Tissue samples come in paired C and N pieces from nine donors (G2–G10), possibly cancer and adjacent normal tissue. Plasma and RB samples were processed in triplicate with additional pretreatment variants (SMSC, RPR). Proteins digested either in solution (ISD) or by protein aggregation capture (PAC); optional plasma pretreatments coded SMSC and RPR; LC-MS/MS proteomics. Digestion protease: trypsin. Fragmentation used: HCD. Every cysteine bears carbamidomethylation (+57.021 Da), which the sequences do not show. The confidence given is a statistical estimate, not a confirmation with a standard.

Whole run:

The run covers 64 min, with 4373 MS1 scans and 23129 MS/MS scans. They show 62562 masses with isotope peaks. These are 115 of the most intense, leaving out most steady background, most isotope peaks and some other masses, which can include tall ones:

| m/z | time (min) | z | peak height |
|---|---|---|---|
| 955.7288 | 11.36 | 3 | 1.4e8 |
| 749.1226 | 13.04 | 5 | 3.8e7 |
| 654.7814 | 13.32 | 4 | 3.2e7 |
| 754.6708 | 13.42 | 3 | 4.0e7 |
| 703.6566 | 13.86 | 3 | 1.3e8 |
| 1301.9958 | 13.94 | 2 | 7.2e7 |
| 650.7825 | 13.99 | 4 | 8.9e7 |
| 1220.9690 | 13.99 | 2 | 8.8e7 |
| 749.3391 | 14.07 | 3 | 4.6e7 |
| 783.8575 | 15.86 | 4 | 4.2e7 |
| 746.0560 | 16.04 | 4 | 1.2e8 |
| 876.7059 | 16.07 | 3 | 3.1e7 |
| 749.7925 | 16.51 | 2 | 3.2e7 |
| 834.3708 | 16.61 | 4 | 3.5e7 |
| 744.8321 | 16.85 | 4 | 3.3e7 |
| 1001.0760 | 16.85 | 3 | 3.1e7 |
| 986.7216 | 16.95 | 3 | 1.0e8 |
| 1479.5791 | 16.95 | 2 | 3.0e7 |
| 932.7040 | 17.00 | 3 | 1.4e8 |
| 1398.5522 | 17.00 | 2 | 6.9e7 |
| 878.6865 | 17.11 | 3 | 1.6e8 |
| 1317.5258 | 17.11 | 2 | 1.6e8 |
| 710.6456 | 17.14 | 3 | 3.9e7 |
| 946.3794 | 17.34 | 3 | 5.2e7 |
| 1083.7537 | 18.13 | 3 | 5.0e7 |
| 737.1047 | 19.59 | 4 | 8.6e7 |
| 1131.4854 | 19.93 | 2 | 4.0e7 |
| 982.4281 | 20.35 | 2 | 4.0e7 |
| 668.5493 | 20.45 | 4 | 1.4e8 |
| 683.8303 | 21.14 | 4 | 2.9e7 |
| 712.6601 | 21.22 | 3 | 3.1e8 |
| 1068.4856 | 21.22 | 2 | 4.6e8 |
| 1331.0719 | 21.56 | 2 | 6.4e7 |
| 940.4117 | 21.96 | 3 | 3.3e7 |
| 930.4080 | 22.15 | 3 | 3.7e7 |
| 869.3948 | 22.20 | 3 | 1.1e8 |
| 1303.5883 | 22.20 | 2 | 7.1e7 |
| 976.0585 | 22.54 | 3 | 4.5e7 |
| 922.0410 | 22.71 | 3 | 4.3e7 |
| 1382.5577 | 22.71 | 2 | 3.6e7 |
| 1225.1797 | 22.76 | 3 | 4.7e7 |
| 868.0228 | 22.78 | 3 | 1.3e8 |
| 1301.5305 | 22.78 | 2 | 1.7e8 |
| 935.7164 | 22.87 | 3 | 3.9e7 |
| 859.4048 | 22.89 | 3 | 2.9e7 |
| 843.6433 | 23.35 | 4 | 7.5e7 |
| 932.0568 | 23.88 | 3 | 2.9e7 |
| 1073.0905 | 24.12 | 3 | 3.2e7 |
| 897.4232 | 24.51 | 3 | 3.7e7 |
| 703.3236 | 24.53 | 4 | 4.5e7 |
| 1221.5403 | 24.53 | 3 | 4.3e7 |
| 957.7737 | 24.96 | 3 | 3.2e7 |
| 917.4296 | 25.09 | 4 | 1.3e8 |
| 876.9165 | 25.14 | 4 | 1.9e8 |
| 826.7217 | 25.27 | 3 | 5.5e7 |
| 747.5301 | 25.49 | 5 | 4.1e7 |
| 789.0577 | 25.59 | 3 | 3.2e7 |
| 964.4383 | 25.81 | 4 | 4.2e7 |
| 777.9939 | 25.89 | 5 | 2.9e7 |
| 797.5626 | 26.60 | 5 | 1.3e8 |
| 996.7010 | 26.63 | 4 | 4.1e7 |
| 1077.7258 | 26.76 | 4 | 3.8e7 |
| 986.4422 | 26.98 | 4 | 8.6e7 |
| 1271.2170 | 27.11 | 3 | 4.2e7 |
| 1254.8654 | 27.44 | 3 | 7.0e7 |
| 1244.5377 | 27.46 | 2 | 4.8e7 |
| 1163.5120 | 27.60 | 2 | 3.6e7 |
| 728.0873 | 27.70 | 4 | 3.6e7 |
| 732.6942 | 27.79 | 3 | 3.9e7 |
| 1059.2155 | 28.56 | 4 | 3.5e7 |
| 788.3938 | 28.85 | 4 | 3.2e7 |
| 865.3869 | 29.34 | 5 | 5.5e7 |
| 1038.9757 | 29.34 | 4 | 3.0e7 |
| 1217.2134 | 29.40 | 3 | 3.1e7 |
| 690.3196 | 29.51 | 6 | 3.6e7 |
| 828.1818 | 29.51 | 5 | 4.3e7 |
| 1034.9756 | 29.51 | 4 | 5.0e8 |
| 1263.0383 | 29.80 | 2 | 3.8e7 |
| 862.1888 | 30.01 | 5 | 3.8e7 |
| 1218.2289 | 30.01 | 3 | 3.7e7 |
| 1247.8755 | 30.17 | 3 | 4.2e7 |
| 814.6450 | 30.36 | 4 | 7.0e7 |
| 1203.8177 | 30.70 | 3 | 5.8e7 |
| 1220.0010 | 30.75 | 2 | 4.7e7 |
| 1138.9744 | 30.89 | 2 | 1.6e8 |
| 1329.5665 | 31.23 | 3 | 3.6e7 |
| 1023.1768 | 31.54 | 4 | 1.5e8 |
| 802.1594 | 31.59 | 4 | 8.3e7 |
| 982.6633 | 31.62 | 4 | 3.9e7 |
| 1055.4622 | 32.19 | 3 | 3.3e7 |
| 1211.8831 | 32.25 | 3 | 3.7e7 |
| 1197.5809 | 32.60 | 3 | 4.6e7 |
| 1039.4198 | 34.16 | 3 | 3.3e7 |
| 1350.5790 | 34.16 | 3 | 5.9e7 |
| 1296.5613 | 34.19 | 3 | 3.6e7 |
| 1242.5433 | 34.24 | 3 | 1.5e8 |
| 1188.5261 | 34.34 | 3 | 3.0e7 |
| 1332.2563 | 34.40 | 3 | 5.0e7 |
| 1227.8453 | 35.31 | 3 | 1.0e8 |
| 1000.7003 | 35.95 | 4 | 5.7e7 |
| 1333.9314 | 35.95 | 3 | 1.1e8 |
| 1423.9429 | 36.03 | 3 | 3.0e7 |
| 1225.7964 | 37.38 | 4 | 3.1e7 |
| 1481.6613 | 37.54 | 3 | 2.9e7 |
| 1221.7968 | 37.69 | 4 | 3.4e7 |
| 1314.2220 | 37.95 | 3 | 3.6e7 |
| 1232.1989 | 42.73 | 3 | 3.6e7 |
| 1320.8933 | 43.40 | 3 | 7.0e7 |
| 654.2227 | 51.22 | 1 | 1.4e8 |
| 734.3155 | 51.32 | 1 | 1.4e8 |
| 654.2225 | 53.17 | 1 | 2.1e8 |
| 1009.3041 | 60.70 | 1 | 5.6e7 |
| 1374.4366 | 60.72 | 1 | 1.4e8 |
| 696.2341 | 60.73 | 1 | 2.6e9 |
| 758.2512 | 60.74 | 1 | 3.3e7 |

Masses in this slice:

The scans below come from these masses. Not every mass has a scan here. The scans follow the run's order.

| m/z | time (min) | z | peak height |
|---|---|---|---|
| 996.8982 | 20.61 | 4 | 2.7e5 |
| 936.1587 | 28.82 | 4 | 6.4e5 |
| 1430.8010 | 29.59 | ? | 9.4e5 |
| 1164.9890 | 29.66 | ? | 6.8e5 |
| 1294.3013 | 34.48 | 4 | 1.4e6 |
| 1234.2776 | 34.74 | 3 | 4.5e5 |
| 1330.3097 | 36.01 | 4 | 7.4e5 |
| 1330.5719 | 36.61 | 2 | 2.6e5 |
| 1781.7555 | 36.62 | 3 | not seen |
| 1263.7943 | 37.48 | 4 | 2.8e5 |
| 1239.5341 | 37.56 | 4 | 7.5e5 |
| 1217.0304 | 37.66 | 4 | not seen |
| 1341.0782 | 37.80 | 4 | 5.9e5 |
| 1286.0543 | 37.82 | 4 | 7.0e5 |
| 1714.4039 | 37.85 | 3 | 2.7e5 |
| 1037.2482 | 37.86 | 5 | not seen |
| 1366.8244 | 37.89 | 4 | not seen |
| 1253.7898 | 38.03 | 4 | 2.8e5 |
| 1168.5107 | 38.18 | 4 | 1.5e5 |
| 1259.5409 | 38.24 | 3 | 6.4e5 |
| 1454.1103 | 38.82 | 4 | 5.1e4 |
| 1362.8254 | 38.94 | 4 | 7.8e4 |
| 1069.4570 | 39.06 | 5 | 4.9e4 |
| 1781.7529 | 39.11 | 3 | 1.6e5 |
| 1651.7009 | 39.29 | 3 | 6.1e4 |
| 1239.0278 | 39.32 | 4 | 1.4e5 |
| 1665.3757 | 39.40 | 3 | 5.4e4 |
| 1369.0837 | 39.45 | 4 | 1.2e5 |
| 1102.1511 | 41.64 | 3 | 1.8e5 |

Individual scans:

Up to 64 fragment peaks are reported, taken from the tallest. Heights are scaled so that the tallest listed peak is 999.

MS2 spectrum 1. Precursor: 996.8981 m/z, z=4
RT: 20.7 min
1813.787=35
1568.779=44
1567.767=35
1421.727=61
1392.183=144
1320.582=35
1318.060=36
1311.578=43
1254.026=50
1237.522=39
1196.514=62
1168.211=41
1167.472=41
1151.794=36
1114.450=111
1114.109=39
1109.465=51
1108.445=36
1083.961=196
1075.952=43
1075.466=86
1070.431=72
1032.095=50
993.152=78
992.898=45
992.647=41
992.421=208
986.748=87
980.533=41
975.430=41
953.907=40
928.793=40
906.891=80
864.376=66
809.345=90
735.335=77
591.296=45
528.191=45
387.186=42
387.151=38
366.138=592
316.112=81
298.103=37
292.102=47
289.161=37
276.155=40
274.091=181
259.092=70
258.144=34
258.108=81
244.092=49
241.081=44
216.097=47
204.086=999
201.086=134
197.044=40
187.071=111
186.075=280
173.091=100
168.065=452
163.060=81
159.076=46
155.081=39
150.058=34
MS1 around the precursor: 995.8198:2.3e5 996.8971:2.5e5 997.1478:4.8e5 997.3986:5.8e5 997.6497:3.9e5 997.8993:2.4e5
Labelled peaks: 201.086 b2, 1114.450 y30 3+ isotope, 173.091 a2, 258.108 b3, 906.891 y15 2+, 993.152 precursor-NH3 4+ 2nd isotope, 1070.431 y29 3+, 1196.514 y21 2+, 1032.095 y28 3+, 1254.026 y22 2+, 992.898 precursor-NH3 4+ isotope, 591.296 y5, 387.186 y3-H2O, 992.647 precursor-NH3 4+, 975.430 y16 2+, 276.155 y2, 1114.109 y30 3+, 387.151 b4, 1318.060 y23 2+, 1320.582 y11, 258.144 y2-H2O
Peptide: AEGEEEMDTGADDQDGDAAQHPEEHSEEQQQSVEEK (0.90)

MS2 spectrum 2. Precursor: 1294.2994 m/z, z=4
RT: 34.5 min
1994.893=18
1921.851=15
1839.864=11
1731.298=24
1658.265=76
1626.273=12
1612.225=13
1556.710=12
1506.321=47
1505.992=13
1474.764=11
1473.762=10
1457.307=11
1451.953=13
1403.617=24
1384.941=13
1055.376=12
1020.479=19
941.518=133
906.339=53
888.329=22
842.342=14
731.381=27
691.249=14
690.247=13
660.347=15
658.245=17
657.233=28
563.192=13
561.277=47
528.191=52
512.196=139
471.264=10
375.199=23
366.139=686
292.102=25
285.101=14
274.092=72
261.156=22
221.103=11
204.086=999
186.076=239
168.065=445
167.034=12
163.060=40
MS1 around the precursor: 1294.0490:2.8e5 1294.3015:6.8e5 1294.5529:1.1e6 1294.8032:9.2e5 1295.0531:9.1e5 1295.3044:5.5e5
Labelled peaks: no ion series assigned
Peptide: unidentified

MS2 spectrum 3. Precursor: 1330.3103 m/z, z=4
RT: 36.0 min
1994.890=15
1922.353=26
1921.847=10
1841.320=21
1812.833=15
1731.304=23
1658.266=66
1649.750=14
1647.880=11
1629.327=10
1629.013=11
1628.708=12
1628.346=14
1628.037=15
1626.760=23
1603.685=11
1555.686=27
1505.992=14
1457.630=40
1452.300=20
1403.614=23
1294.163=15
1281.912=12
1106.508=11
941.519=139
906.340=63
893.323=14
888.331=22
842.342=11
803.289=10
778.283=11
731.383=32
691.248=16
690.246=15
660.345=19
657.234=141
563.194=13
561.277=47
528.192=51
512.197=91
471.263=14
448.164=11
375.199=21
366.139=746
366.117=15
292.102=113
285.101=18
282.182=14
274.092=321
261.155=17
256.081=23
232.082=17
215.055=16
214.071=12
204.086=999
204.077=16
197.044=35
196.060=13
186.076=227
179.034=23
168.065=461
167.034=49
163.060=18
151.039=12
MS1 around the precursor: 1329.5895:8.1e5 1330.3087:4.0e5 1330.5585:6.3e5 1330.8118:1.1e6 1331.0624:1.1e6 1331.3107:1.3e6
Labelled peaks: no ion series assigned
Peptide: unassigned

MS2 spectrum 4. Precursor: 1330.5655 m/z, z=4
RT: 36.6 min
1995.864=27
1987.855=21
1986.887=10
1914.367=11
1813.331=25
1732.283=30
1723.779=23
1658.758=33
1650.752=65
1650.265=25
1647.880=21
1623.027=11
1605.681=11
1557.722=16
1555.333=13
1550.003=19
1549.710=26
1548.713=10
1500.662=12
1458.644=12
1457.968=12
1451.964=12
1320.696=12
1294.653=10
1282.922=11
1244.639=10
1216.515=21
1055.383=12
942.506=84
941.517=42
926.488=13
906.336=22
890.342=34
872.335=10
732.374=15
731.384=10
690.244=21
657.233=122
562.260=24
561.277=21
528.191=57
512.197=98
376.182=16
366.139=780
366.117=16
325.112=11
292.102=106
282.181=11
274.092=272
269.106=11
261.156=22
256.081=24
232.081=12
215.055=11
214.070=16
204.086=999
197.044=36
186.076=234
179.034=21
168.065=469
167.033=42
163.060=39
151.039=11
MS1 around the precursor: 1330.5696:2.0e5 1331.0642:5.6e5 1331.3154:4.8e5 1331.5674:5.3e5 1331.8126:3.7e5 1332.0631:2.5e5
Labelled peaks: 204.086 HexNAc, 366.139 HexHexNAc, 168.065 HexNAc-2H2O, 274.092 NeuAc-H2O, 186.076 HexNAc-H2O, 657.233 HexHexNAcNeuAc, 292.102 NeuAc, 512.197 HexHexNAcFuc, 528.191 Hex2HexNAc, 941.517 y9, 890.342 b7, 1650.265 Y1 2+, 261.156 y3, 561.277 y5, 269.106 b2, 1605.681 b13-H2O, 282.181 int(PIA), 872.335 b7-H2O, 731.384 y7, 1548.713 Y0 2+
Peptide: MHYDQSQPPYYN[Glycan:HexNAc4Hex6Fuc1NeuAc1]VTAM[Oxidation]NVPIAVWNGGK isolated at M+1 (0.90)

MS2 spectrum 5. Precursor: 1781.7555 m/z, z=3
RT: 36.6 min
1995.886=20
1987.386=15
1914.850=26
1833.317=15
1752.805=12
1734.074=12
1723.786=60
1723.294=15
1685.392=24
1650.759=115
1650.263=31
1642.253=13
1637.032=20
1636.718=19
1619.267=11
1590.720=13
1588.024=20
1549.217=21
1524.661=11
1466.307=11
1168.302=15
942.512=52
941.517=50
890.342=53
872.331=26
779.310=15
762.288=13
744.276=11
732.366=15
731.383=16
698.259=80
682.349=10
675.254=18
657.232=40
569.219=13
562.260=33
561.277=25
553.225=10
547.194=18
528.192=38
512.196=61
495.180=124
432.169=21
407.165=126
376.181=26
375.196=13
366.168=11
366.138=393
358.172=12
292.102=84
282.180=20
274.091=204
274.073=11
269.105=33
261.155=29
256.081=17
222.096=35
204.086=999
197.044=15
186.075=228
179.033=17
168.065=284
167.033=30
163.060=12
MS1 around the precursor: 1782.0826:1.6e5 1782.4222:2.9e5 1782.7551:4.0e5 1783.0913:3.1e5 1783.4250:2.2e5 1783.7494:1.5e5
Labelled peaks: 204.086 HexNAc, 366.138 HexHexNAc, 168.065 HexNAc-2H2O, 186.075 HexNAc-H2O, 274.091 NeuAc-H2O, 1650.759 Y1 2+ isotope, 292.102 NeuAc, 512.196 HexHexNAcFuc, 890.342 b7, 941.517 y9, 657.232 HexHexNAcNeuAc, 528.192 Hex2HexNAc, 269.105 b2, 1650.263 Y1 2+, 261.155 y3, 872.331 b7-H2O, 561.277 y5, 432.169 b3, 282.180 int(PIA), 675.254 b5, 547.194 b4, 731.383 y7, 1723.294 Y1+Fuc 2+, 762.288 b6, 375.196 y4, 358.172 y4-NH3, 744.276 b6-H2O
Peptide: MHYDQSQPPYYNVTAM[Oxidation]NVPIAVWNGGK plus an N-glycan near 2247 Da; its composition is open (0.90)

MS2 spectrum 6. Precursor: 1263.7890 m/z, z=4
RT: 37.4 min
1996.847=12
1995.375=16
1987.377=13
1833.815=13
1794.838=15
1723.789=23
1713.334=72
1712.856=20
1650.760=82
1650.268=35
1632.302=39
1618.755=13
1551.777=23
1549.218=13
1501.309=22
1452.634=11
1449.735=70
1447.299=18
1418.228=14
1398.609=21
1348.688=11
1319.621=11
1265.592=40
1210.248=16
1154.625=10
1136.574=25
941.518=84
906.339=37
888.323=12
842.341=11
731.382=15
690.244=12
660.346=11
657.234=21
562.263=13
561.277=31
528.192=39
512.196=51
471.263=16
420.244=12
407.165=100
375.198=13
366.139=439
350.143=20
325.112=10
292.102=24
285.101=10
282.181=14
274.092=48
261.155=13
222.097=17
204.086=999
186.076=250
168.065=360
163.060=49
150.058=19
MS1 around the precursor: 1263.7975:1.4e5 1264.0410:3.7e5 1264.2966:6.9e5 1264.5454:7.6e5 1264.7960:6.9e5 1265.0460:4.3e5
Labelled peaks: no ion series assigned
Peptide: none found

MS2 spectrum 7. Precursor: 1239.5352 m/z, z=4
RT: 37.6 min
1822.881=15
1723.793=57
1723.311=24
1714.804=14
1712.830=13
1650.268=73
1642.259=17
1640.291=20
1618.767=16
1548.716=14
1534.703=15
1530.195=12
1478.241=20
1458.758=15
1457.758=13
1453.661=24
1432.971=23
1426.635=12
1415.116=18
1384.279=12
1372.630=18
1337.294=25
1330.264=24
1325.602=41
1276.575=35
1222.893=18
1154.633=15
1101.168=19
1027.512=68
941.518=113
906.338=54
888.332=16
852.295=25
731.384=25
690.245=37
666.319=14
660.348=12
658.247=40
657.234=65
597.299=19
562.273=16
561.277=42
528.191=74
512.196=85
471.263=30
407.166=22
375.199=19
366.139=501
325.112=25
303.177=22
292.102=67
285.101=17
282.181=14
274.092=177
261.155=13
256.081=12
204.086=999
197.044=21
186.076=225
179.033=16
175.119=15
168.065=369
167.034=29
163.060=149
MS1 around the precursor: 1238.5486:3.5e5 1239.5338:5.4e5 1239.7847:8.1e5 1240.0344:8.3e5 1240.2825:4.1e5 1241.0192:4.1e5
Labelled peaks: 204.086 HexNAc, 366.139 HexHexNAc, 168.065 HexNAc-2H2O, 186.076 HexNAc-H2O, 274.092 NeuAc-H2O, 941.518 y9, 512.196 HexHexNAcFuc, 528.191 Hex2HexNAc, 1650.268 Y1 2+, 292.102 NeuAc, 657.234 HexHexNAcNeuAc, 906.338 b7, 561.277 y5, 471.263 y9 2+, 731.384 y7, 1330.264 Y5 3+, 375.199 y4, 285.101 b2, 888.332 b7-H2O, 1458.758 y14 isotope, 1154.633 y11, 1548.716 Y0 2+, 282.181 int(PIA), 1457.758 y14, 261.155 y3, 660.348 y6
Peptide: M[Oxidation]HYDQSQPPYYN[Glycan:HexNAc3Hex5Fuc1NeuAc1]VTAMNVPIAVWNGGK isolated at M+2 (0.90)

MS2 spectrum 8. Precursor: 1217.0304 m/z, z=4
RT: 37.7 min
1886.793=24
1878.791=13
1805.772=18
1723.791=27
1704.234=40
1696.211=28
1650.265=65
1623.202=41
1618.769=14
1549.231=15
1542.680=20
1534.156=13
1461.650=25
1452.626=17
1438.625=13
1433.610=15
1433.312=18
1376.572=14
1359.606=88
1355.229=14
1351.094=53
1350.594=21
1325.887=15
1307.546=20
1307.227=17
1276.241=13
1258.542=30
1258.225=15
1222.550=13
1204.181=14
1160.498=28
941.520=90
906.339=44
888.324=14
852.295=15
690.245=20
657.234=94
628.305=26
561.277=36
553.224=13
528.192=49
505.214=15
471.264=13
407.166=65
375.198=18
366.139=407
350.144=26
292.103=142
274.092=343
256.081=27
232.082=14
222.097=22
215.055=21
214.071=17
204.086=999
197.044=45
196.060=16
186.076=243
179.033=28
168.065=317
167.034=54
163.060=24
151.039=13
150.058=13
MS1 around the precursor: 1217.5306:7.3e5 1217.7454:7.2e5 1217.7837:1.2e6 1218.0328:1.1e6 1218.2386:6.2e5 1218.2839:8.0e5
Labelled peaks: no ion series assigned
Peptide: unknown

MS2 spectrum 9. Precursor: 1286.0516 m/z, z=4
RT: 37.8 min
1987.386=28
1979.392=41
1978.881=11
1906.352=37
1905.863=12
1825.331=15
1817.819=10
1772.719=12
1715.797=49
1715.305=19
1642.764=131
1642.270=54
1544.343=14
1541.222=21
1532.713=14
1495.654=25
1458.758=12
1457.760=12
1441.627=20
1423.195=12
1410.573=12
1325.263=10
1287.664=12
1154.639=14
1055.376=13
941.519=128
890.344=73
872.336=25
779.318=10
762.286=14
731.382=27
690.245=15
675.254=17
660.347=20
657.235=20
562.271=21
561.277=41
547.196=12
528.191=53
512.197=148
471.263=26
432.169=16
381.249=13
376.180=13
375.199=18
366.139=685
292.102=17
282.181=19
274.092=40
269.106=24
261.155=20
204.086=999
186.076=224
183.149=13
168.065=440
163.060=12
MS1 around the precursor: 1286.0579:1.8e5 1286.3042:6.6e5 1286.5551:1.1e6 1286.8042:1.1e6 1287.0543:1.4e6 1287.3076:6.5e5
Labelled peaks: 204.086 HexNAc, 366.139 HexHexNAc, 168.065 HexNAc-2H2O, 186.076 HexNAc-H2O, 512.197 HexHexNAcFuc, 1642.764 Y1 2+ isotope, 941.519 y9, 890.344 b7, 1642.270 Y1 2+, 528.191 Hex2HexNAc, 561.277 y5, 274.092 NeuAc-H2O, 1906.352 Y4 2+ isotope, 731.382 y7, 471.263 y9 2+, 872.336 b7-H2O, 269.106 b2, 657.235 HexHexNAcNeuAc, 261.155 y3, 660.347 y6, 282.181 int(PIA), 375.199 y4, 675.254 b5, 292.102 NeuAc, 432.169 b3, 1154.639 y11, 762.286 b6, 381.249 int(VPIA), 1905.863 Y4 2+, 547.196 b4, 1410.573 b11, 1458.758 y14 isotope, 1457.760 y14
Peptide: MHYDQSQPPYYN[Glycan:HexNAc4Hex5Fuc1NeuAc1]VTAMNVPIAVWNGGK isolated at M+1 (0.90)

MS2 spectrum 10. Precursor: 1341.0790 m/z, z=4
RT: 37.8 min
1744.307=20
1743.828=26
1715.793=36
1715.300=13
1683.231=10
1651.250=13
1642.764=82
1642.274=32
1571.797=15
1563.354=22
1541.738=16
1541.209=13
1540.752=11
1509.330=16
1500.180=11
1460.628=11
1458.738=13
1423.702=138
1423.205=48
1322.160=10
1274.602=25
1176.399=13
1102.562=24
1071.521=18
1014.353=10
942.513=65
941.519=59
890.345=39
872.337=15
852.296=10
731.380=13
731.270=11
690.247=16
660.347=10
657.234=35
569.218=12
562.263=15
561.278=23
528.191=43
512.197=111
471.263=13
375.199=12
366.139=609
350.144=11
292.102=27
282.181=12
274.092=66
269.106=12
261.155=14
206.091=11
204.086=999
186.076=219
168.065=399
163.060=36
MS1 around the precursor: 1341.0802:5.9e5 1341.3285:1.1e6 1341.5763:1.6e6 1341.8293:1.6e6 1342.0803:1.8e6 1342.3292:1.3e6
Labelled peaks: 204.086 HexNAc, 366.139 HexHexNAc, 168.065 HexNAc-2H2O, 186.076 HexNAc-H2O, 512.197 HexHexNAcFuc, 1642.764 Y1 2+ isotope, 941.519 y9, 528.191 Hex2HexNAc, 890.345 b7, 1715.793 Y1+Fuc 2+ isotope, 1642.274 Y1 2+, 561.278 y5, 872.337 b7-H2O, 261.155 y3, 471.263 y9 2+, 731.380 y7, 1715.300 Y1+Fuc 2+, 282.181 int(PIA), 269.106 b2, 375.199 y4, 660.347 y6
Peptide: MHYDQSQPPYYNVTAMNVPIAVWNGGK carrying about 2280 Da of N-glycan of unsettled composition, taking the precursor as the M+1 isotope peak (0.90)

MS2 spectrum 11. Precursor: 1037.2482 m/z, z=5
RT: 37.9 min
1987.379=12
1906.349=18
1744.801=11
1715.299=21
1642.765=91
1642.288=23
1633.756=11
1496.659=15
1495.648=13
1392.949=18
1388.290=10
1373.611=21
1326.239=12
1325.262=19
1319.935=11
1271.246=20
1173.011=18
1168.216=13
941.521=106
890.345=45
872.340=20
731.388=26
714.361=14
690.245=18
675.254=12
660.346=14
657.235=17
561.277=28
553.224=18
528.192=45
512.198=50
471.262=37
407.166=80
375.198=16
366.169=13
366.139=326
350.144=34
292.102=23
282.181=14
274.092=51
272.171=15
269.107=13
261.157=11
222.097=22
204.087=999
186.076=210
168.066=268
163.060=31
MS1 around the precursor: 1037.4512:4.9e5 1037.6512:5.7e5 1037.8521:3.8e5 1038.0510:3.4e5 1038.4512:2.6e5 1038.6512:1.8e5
Labelled peaks: no ion series assigned
Peptide: not identified

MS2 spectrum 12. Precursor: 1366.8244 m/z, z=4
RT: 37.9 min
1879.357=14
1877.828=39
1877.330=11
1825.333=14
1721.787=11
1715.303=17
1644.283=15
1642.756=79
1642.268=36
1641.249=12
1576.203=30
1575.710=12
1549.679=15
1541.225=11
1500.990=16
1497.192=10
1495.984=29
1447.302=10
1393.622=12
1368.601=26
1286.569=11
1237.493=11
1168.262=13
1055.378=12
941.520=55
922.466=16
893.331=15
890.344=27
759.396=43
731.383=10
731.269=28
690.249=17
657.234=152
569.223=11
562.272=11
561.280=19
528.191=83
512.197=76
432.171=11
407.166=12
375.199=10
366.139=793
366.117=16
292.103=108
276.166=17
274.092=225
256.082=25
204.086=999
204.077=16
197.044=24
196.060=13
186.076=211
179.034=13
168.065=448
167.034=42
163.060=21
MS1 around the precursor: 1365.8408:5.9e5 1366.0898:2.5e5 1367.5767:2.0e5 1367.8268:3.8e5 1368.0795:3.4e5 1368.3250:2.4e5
Labelled peaks: 204.086 HexNAc, 366.139 HexHexNAc, 168.065 HexNAc-2H2O, 274.092 NeuAc-H2O, 186.076 HexNAc-H2O, 657.234 HexHexNAcNeuAc, 292.103 NeuAc, 528.191 Hex2HexNAc, 1642.756 Y1 2+ isotope, 512.197 HexHexNAcFuc, 941.520 y9, 1642.268 Y1 2+, 890.344 b7, 561.280 y5, 1715.303 Y1+Fuc 2+, 432.171 b3, 731.383 y7, 375.199 y4
Peptide: MHYDQSQPPYYN[Glycan:HexNAc4Hex7Fuc1NeuAc1]VTAMNVPIAVWNGGK (0.90)

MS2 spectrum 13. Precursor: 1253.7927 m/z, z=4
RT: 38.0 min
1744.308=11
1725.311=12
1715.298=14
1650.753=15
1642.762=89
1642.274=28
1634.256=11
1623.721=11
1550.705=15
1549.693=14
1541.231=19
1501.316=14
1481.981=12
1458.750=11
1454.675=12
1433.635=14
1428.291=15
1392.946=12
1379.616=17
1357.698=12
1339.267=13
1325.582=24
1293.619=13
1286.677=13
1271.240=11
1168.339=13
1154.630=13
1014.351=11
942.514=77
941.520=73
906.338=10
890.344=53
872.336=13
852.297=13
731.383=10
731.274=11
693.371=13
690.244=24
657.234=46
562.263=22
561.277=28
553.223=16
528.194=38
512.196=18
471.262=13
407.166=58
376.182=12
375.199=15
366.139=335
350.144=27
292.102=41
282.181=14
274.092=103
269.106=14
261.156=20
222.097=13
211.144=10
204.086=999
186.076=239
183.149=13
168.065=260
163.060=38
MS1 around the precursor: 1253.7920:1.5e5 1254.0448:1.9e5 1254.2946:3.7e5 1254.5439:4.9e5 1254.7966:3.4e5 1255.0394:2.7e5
Labelled peaks: 204.086 HexNAc, 366.139 HexHexNAc, 168.065 HexNAc-2H2O, 186.076 HexNAc-H2O, 1642.762 Y1 2+ isotope, 941.520 y9, 890.344 b7, 528.194 Hex2HexNAc, 1642.274 Y1 2+, 561.277 y5, 261.156 y3, 512.196 HexHexNAcFuc, 375.199 y4, 269.106 b2, 282.181 int(PIA), 1715.298 Y1+Fuc 2+, 872.336 b7-H2O, 1154.630 y11, 471.262 y9 2+, 183.149 int(PI-CO), 731.383 y7, 211.144 int(PI)
Peptide: MHYDQSQPPYYNVTAMNVPIAVWNGGK, glycosylated (about 1931 Da of glycan, composition uncertain), taking the precursor as the M+1 isotope peak (0.90)

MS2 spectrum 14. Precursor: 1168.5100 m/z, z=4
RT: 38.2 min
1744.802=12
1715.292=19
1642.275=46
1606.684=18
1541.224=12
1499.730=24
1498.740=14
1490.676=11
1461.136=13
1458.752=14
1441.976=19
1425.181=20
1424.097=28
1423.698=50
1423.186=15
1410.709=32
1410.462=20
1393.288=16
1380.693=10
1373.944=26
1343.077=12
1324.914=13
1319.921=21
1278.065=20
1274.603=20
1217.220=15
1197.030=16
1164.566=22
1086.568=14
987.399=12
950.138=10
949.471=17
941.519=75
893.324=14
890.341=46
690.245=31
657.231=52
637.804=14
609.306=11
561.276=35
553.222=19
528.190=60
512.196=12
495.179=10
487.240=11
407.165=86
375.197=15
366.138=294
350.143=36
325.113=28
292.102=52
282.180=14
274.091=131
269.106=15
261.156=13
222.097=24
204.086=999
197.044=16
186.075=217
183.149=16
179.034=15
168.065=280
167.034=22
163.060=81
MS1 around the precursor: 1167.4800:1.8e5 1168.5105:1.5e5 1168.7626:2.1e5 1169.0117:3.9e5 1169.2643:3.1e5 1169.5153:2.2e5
Labelled peaks: 204.086 HexNAc, 366.138 HexHexNAc, 168.065 HexNAc-2H2O, 186.075 HexNAc-H2O, 941.519 y9, 528.190 Hex2HexNAc, 890.341 b7, 1642.275 Y1 2+, 561.276 y5, 1715.292 Y1+Fuc 2+, 375.197 y4, 269.106 b2, 282.180 int(PIA), 261.156 y3, 1324.914 Y5 3+, 512.196 HexHexNAcFuc, 987.399 b8
Peptide: MHYDQSQPPYYNVTAMNVPIAVWNGGK carrying about 1591 Da of N-glycan of unsettled composition (0.90)

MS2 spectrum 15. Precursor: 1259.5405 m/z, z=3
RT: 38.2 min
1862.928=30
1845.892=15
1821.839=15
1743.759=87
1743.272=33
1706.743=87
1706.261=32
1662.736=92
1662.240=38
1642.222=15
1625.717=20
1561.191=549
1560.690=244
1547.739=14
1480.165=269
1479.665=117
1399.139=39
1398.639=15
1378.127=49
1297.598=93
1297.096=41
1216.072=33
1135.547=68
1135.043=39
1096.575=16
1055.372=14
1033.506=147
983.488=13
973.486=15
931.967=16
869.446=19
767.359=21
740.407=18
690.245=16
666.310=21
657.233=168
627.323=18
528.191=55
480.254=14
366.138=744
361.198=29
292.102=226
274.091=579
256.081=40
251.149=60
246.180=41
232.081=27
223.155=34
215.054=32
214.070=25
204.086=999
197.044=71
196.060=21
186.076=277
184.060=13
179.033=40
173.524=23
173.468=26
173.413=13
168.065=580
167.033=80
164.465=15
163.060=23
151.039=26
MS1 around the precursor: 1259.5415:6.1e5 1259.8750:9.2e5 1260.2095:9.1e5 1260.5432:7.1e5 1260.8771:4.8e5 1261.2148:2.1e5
Labelled peaks: 204.086 HexNAc, 366.138 HexHexNAc, 168.065 HexNAc-2H2O, 274.091 NeuAc-H2O, 186.076 HexNAc-H2O, 292.102 NeuAc, 657.233 HexHexNAcNeuAc, 1033.506 Y1 2+, 1297.598 Y4 2+ isotope, 1135.547 Y2 2+ isotope, 251.149 b2, 528.191 Hex2HexNAc, 1378.127 Y5 2+, 246.180 y2, 1297.096 Y4 2+, 1135.043 Y2 2+, 223.155 a2, 1216.072 Y3 2+, 1862.928 Y0, 361.198 b3-H2O, 767.359 y7, 666.310 y6, 869.446 b7, 740.407 b6, 627.323 b5, 931.967 Y0 2+, 1096.575 b9, 480.254 b4, 983.488 b8
Peptide: HLQTFLENITSSMDVK plus an N-glycan near 1914 Da; its composition is open (0.90)

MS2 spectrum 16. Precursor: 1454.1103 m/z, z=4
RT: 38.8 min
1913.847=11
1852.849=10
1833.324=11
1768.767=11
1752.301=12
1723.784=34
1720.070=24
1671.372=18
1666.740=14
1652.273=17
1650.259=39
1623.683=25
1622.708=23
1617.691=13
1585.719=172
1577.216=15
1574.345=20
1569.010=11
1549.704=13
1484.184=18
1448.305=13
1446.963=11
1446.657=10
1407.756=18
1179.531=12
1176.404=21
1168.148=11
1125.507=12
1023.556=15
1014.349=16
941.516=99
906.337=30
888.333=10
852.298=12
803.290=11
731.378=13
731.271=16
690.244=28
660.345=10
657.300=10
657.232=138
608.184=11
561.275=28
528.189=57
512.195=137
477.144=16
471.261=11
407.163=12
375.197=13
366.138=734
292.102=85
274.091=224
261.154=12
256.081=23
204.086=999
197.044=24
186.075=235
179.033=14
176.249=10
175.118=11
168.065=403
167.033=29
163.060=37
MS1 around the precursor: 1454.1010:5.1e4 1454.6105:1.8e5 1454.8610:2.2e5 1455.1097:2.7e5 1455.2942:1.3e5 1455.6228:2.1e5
Labelled peaks: 204.086 HexNAc, 366.138 HexHexNAc, 168.065 HexNAc-2H2O, 186.075 HexNAc-H2O, 274.091 NeuAc-H2O, 657.232 HexHexNAcNeuAc, 512.195 HexHexNAcFuc, 941.516 y9, 292.102 NeuAc, 528.189 Hex2HexNAc, 1650.259 Y1 2+, 906.337 b7, 561.275 y5, 1023.556 y10-NH3, 375.197 y4, 731.378 y7, 261.154 y3, 1913.847 Y4 2+, 471.261 y9 2+, 888.333 b7-H2O, 660.345 y6
Peptide: M[Oxidation]HYDQSQPPYYN[Glycan:HexNAc5Hex6Fuc1NeuAc2]VTAMNVPIAVWNGGK isolated at M+1 (0.90)

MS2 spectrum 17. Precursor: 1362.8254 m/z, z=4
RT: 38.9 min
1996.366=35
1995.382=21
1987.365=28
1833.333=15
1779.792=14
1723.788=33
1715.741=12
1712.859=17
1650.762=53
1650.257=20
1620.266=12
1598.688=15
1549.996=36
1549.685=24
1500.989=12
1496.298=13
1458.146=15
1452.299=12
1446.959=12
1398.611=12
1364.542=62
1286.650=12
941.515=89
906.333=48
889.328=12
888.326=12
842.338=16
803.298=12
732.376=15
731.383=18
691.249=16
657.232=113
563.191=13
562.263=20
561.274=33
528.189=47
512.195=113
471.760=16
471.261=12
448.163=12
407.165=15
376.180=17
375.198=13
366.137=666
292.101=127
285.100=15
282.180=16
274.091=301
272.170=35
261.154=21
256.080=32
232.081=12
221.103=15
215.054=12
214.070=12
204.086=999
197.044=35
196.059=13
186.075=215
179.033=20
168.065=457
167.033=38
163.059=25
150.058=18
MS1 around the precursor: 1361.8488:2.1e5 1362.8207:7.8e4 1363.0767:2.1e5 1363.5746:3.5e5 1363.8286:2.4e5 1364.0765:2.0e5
Labelled peaks: no ion series assigned
Peptide: unknown

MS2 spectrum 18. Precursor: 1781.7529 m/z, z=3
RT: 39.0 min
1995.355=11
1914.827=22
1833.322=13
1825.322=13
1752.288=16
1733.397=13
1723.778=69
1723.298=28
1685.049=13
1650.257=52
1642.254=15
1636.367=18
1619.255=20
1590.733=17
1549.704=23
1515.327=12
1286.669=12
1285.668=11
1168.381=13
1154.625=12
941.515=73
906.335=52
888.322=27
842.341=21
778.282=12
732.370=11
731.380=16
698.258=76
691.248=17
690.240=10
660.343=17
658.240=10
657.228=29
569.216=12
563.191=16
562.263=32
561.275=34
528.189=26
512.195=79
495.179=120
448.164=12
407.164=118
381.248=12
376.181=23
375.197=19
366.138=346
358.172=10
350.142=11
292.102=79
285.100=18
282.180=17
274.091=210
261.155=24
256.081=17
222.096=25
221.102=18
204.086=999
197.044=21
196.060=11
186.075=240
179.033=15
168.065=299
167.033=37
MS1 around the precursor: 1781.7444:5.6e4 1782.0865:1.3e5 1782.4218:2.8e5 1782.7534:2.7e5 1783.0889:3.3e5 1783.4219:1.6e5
Labelled peaks: no ion series assigned
Peptide: not identified

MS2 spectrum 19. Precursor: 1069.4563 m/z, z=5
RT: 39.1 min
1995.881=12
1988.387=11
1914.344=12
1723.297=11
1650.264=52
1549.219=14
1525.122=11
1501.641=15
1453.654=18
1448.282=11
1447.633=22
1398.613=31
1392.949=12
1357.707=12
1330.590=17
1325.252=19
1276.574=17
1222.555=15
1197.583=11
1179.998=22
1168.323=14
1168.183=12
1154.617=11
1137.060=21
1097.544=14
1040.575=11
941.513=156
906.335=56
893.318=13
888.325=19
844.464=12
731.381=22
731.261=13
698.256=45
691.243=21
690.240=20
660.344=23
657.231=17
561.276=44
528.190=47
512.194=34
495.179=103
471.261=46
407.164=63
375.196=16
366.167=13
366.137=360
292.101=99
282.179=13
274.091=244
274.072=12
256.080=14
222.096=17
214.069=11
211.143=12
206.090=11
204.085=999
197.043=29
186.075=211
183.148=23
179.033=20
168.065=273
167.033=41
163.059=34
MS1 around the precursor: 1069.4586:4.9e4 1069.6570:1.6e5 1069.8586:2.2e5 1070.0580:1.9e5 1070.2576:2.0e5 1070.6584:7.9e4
Labelled peaks: 204.085 HexNAc, 366.137 HexHexNAc, 168.065 HexNAc-2H2O, 274.091 NeuAc-H2O, 186.075 HexNAc-H2O, 941.513 y9, 292.101 NeuAc, 906.335 b7, 1650.264 Y1 2+, 528.190 Hex2HexNAc, 471.261 y9 2+, 561.276 y5, 512.194 HexHexNAcFuc, 660.344 y6, 183.148 int(PI-CO), 731.381 y7, 691.243 b5, 888.325 b7-H2O, 657.231 HexHexNAcNeuAc, 375.196 y4, 282.179 int(PIA), 1168.183 Y2 3+, 211.143 int(PI), 844.464 y8, 1040.575 y10, 1723.297 Y1+Fuc 2+, 1154.617 y11
Peptide: M[Oxidation]HYDQSQPPYYNVTAMNVPIAVWNGGK carrying about 2247 Da of N-glycan of unsettled composition (0.90)

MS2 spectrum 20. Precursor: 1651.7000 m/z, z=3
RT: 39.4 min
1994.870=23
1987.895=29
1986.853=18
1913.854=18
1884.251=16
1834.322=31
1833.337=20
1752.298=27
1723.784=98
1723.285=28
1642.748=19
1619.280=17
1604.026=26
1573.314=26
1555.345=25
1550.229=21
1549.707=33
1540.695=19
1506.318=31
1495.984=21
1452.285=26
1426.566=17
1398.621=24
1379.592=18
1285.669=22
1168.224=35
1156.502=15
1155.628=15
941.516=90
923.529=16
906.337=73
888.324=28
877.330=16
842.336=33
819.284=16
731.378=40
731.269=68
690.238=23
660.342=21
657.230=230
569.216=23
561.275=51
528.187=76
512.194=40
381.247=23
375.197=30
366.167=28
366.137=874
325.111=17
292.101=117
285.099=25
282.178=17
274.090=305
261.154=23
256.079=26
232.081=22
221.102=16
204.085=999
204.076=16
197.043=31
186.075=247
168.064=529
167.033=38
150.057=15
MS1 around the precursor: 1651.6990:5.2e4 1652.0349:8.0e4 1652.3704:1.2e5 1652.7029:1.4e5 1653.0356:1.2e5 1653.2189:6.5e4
Labelled peaks: 204.085 HexNAc, 366.137 HexHexNAc, 168.064 HexNAc-2H2O, 274.090 NeuAc-H2O, 186.075 HexNAc-H2O, 657.230 HexHexNAcNeuAc, 292.101 NeuAc, 1723.784 Y1+Fuc 2+ isotope, 941.516 y9, 528.187 Hex2HexNAc, 906.337 b7, 561.275 y5, 731.378 y7, 512.194 HexHexNAcFuc, 842.336 b7-CH4SO, 375.197 y4, 1723.285 Y1+Fuc 2+, 888.324 b7-H2O, 285.099 b2, 1994.870 Y5 2+, 381.247 int(VPIA), 261.154 y3, 1285.669 y12, 660.342 y6, 1913.854 Y4 2+, 1426.566 b11, 282.178 int(PIA), 221.102 b2-CH4SO
Peptide: M[Oxidation]HYDQSQPPYYN[Glycan:HexNAc3Hex5Fuc1NeuAc1]VTAMNVPIAVWNGGK (0.90)

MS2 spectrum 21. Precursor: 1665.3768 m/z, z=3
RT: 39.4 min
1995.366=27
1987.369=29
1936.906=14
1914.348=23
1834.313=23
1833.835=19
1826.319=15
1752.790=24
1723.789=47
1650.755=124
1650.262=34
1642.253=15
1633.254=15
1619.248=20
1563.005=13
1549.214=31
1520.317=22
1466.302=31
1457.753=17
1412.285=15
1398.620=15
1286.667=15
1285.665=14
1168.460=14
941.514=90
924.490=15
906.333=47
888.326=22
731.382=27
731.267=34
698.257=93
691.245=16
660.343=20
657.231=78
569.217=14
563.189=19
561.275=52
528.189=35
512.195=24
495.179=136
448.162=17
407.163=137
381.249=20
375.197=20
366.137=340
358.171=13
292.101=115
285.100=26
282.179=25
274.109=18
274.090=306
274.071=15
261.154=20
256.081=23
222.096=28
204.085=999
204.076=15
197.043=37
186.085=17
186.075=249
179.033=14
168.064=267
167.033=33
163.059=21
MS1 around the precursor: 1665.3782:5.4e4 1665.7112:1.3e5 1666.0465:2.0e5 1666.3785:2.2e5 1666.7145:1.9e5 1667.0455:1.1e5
Labelled peaks: no ion series assigned
Peptide: unknown

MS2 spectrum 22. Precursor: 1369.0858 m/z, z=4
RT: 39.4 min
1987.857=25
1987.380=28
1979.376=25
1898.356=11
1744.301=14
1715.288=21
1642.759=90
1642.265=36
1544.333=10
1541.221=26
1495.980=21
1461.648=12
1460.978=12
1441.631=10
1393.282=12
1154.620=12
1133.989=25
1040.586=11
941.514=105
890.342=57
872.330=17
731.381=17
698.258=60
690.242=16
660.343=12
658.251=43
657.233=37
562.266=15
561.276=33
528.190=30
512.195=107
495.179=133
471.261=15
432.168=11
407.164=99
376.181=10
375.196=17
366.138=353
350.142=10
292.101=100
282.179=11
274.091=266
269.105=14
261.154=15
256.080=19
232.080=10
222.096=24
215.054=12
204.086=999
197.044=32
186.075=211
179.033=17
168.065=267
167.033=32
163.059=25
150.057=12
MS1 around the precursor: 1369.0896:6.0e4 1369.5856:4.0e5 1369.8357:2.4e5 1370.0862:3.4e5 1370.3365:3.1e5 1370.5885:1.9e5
Labelled peaks: 204.086 HexNAc, 366.138 HexHexNAc, 168.065 HexNAc-2H2O, 274.091 NeuAc-H2O, 186.075 HexNAc-H2O, 512.195 HexHexNAcFuc, 941.514 y9, 292.101 NeuAc, 1642.759 Y1 2+ isotope, 890.342 b7, 657.233 HexHexNAcNeuAc, 1642.265 Y1 2+, 561.276 y5, 528.190 Hex2HexNAc, 1715.288 Y1+Fuc 2+, 872.330 b7-H2O, 375.196 y4, 731.381 y7, 261.154 y3, 471.261 y9 2+, 269.105 b2, 660.343 y6, 1154.620 y11, 432.168 b3, 1040.586 y10, 282.179 int(PIA)
Peptide: MHYDQSQPPYYN[Glycan:HexNAc5Hex4Fuc1NeuAc2]VTAMNVPIAVWNGGK isolated at M+1 (0.90)

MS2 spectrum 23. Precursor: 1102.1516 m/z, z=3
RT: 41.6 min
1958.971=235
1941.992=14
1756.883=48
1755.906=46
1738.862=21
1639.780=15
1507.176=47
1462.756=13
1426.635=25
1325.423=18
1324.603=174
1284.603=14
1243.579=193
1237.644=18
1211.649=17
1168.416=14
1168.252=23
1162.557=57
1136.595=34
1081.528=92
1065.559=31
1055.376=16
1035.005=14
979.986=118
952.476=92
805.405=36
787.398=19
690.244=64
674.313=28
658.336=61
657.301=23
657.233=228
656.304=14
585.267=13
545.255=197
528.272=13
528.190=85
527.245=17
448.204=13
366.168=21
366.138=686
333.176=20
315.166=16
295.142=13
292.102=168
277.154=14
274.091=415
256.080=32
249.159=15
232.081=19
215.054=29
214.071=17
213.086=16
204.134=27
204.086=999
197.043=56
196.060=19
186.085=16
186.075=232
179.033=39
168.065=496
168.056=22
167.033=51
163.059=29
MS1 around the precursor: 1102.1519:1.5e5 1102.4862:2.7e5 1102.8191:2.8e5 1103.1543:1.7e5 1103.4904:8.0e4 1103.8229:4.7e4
Labelled peaks: 204.086 HexNAc, 366.138 HexHexNAc, 168.065 HexNAc-2H2O, 274.091 NeuAc-H2O, 1958.971 Y1, 186.075 HexNAc-H2O, 657.233 HexHexNAcNeuAc, 545.255 y5, 1243.579 Y4 2+, 1324.603 Y5 2+, 292.102 NeuAc, 979.986 Y1 2+, 952.476 y8, 1081.528 b10-NH3, 528.190 Hex2HexNAc, 658.336 y6, 1162.557 Y3 2+, 805.405 y7, 1136.595 y10, 1065.559 y9, 674.313 b7-NH3, 204.134 y2, 333.176 y3, 787.398 b8-NH3, 1237.644 y11, 527.245 y5-H2O, 1211.649 b11, 186.085 int(NA), 315.166 y3-H2O, 213.086 int(PD), 249.159 a2, 277.154 b2, 448.204 y4, 295.142 int(FF)
Peptide: YLGN[Glycan:HexNAc3Hex4NeuAc1]ATAIFFLPDEGK (0.90)

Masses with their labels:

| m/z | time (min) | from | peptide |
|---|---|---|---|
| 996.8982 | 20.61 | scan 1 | AEGEEEMDTGADDQDGDAAQHPEEHSEEQQQSVEEK |
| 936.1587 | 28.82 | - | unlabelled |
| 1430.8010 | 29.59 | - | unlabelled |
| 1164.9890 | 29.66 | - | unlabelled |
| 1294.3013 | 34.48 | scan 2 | unlabelled |
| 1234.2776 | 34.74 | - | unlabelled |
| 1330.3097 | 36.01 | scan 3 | unlabelled |
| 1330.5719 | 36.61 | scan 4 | MHYDQSQPPYYN[Glycan:HexNAc4Hex6Fuc1NeuAc1]VTAM[Oxidation]NVPIAVWNGGK isolated at M+1 |
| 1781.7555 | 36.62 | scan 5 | MHYDQSQPPYYNVTAM[Oxidation]NVPIAVWNGGK plus an N-glycan near 2247 Da; its composition is open |
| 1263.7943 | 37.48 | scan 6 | unlabelled |
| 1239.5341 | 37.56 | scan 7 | M[Oxidation]HYDQSQPPYYN[Glycan:HexNAc3Hex5Fuc1NeuAc1]VTAMNVPIAVWNGGK isolated at M+2 |
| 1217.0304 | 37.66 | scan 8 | unlabelled |
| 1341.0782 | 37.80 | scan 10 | MHYDQSQPPYYNVTAMNVPIAVWNGGK, glycosylated (about 2280 Da of glycan, composition uncertain), taking the precursor as the M+1 isotope peak |
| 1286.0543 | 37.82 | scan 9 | MHYDQSQPPYYN[Glycan:HexNAc4Hex5Fuc1NeuAc1]VTAMNVPIAVWNGGK isolated at M+1 |
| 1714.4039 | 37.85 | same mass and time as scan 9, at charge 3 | MHYDQSQPPYYN[Glycan:HexNAc4Hex5Fuc1NeuAc1]VTAMNVPIAVWNGGK isolated at M+1 |
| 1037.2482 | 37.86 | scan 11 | unlabelled |
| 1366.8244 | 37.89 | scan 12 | MHYDQSQPPYYN[Glycan:HexNAc4Hex7Fuc1NeuAc1]VTAMNVPIAVWNGGK |
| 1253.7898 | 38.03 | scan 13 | MHYDQSQPPYYNVTAMNVPIAVWNGGK carrying about 1931 Da of N-glycan of unsettled composition, taking the precursor as the M+1 isotope peak |
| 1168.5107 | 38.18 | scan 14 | MHYDQSQPPYYNVTAMNVPIAVWNGGK plus an N-glycan near 1591 Da; its composition is open |
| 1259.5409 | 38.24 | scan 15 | HLQTFLENITSSMDVK with an N-glycan of about 1914 Da, composition not settled |
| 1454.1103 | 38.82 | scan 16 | M[Oxidation]HYDQSQPPYYN[Glycan:HexNAc5Hex6Fuc1NeuAc2]VTAMNVPIAVWNGGK isolated at M+1 |
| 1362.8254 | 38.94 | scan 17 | unlabelled |
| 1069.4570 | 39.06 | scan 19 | M[Oxidation]HYDQSQPPYYNVTAMNVPIAVWNGGK with an N-glycan of about 2247 Da, composition not settled |
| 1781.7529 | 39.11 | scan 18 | unlabelled |
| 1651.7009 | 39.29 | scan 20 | M[Oxidation]HYDQSQPPYYN[Glycan:HexNAc3Hex5Fuc1NeuAc1]VTAMNVPIAVWNGGK |
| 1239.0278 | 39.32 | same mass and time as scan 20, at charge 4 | M[Oxidation]HYDQSQPPYYN[Glycan:HexNAc3Hex5Fuc1NeuAc1]VTAMNVPIAVWNGGK |
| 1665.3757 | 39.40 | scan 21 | unlabelled |
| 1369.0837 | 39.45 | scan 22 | MHYDQSQPPYYN[Glycan:HexNAc5Hex4Fuc1NeuAc2]VTAMNVPIAVWNGGK isolated at M+1 |
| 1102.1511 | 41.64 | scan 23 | YLGN[Glycan:HexNAc3Hex4NeuAc1]ATAIFFLPDEGK |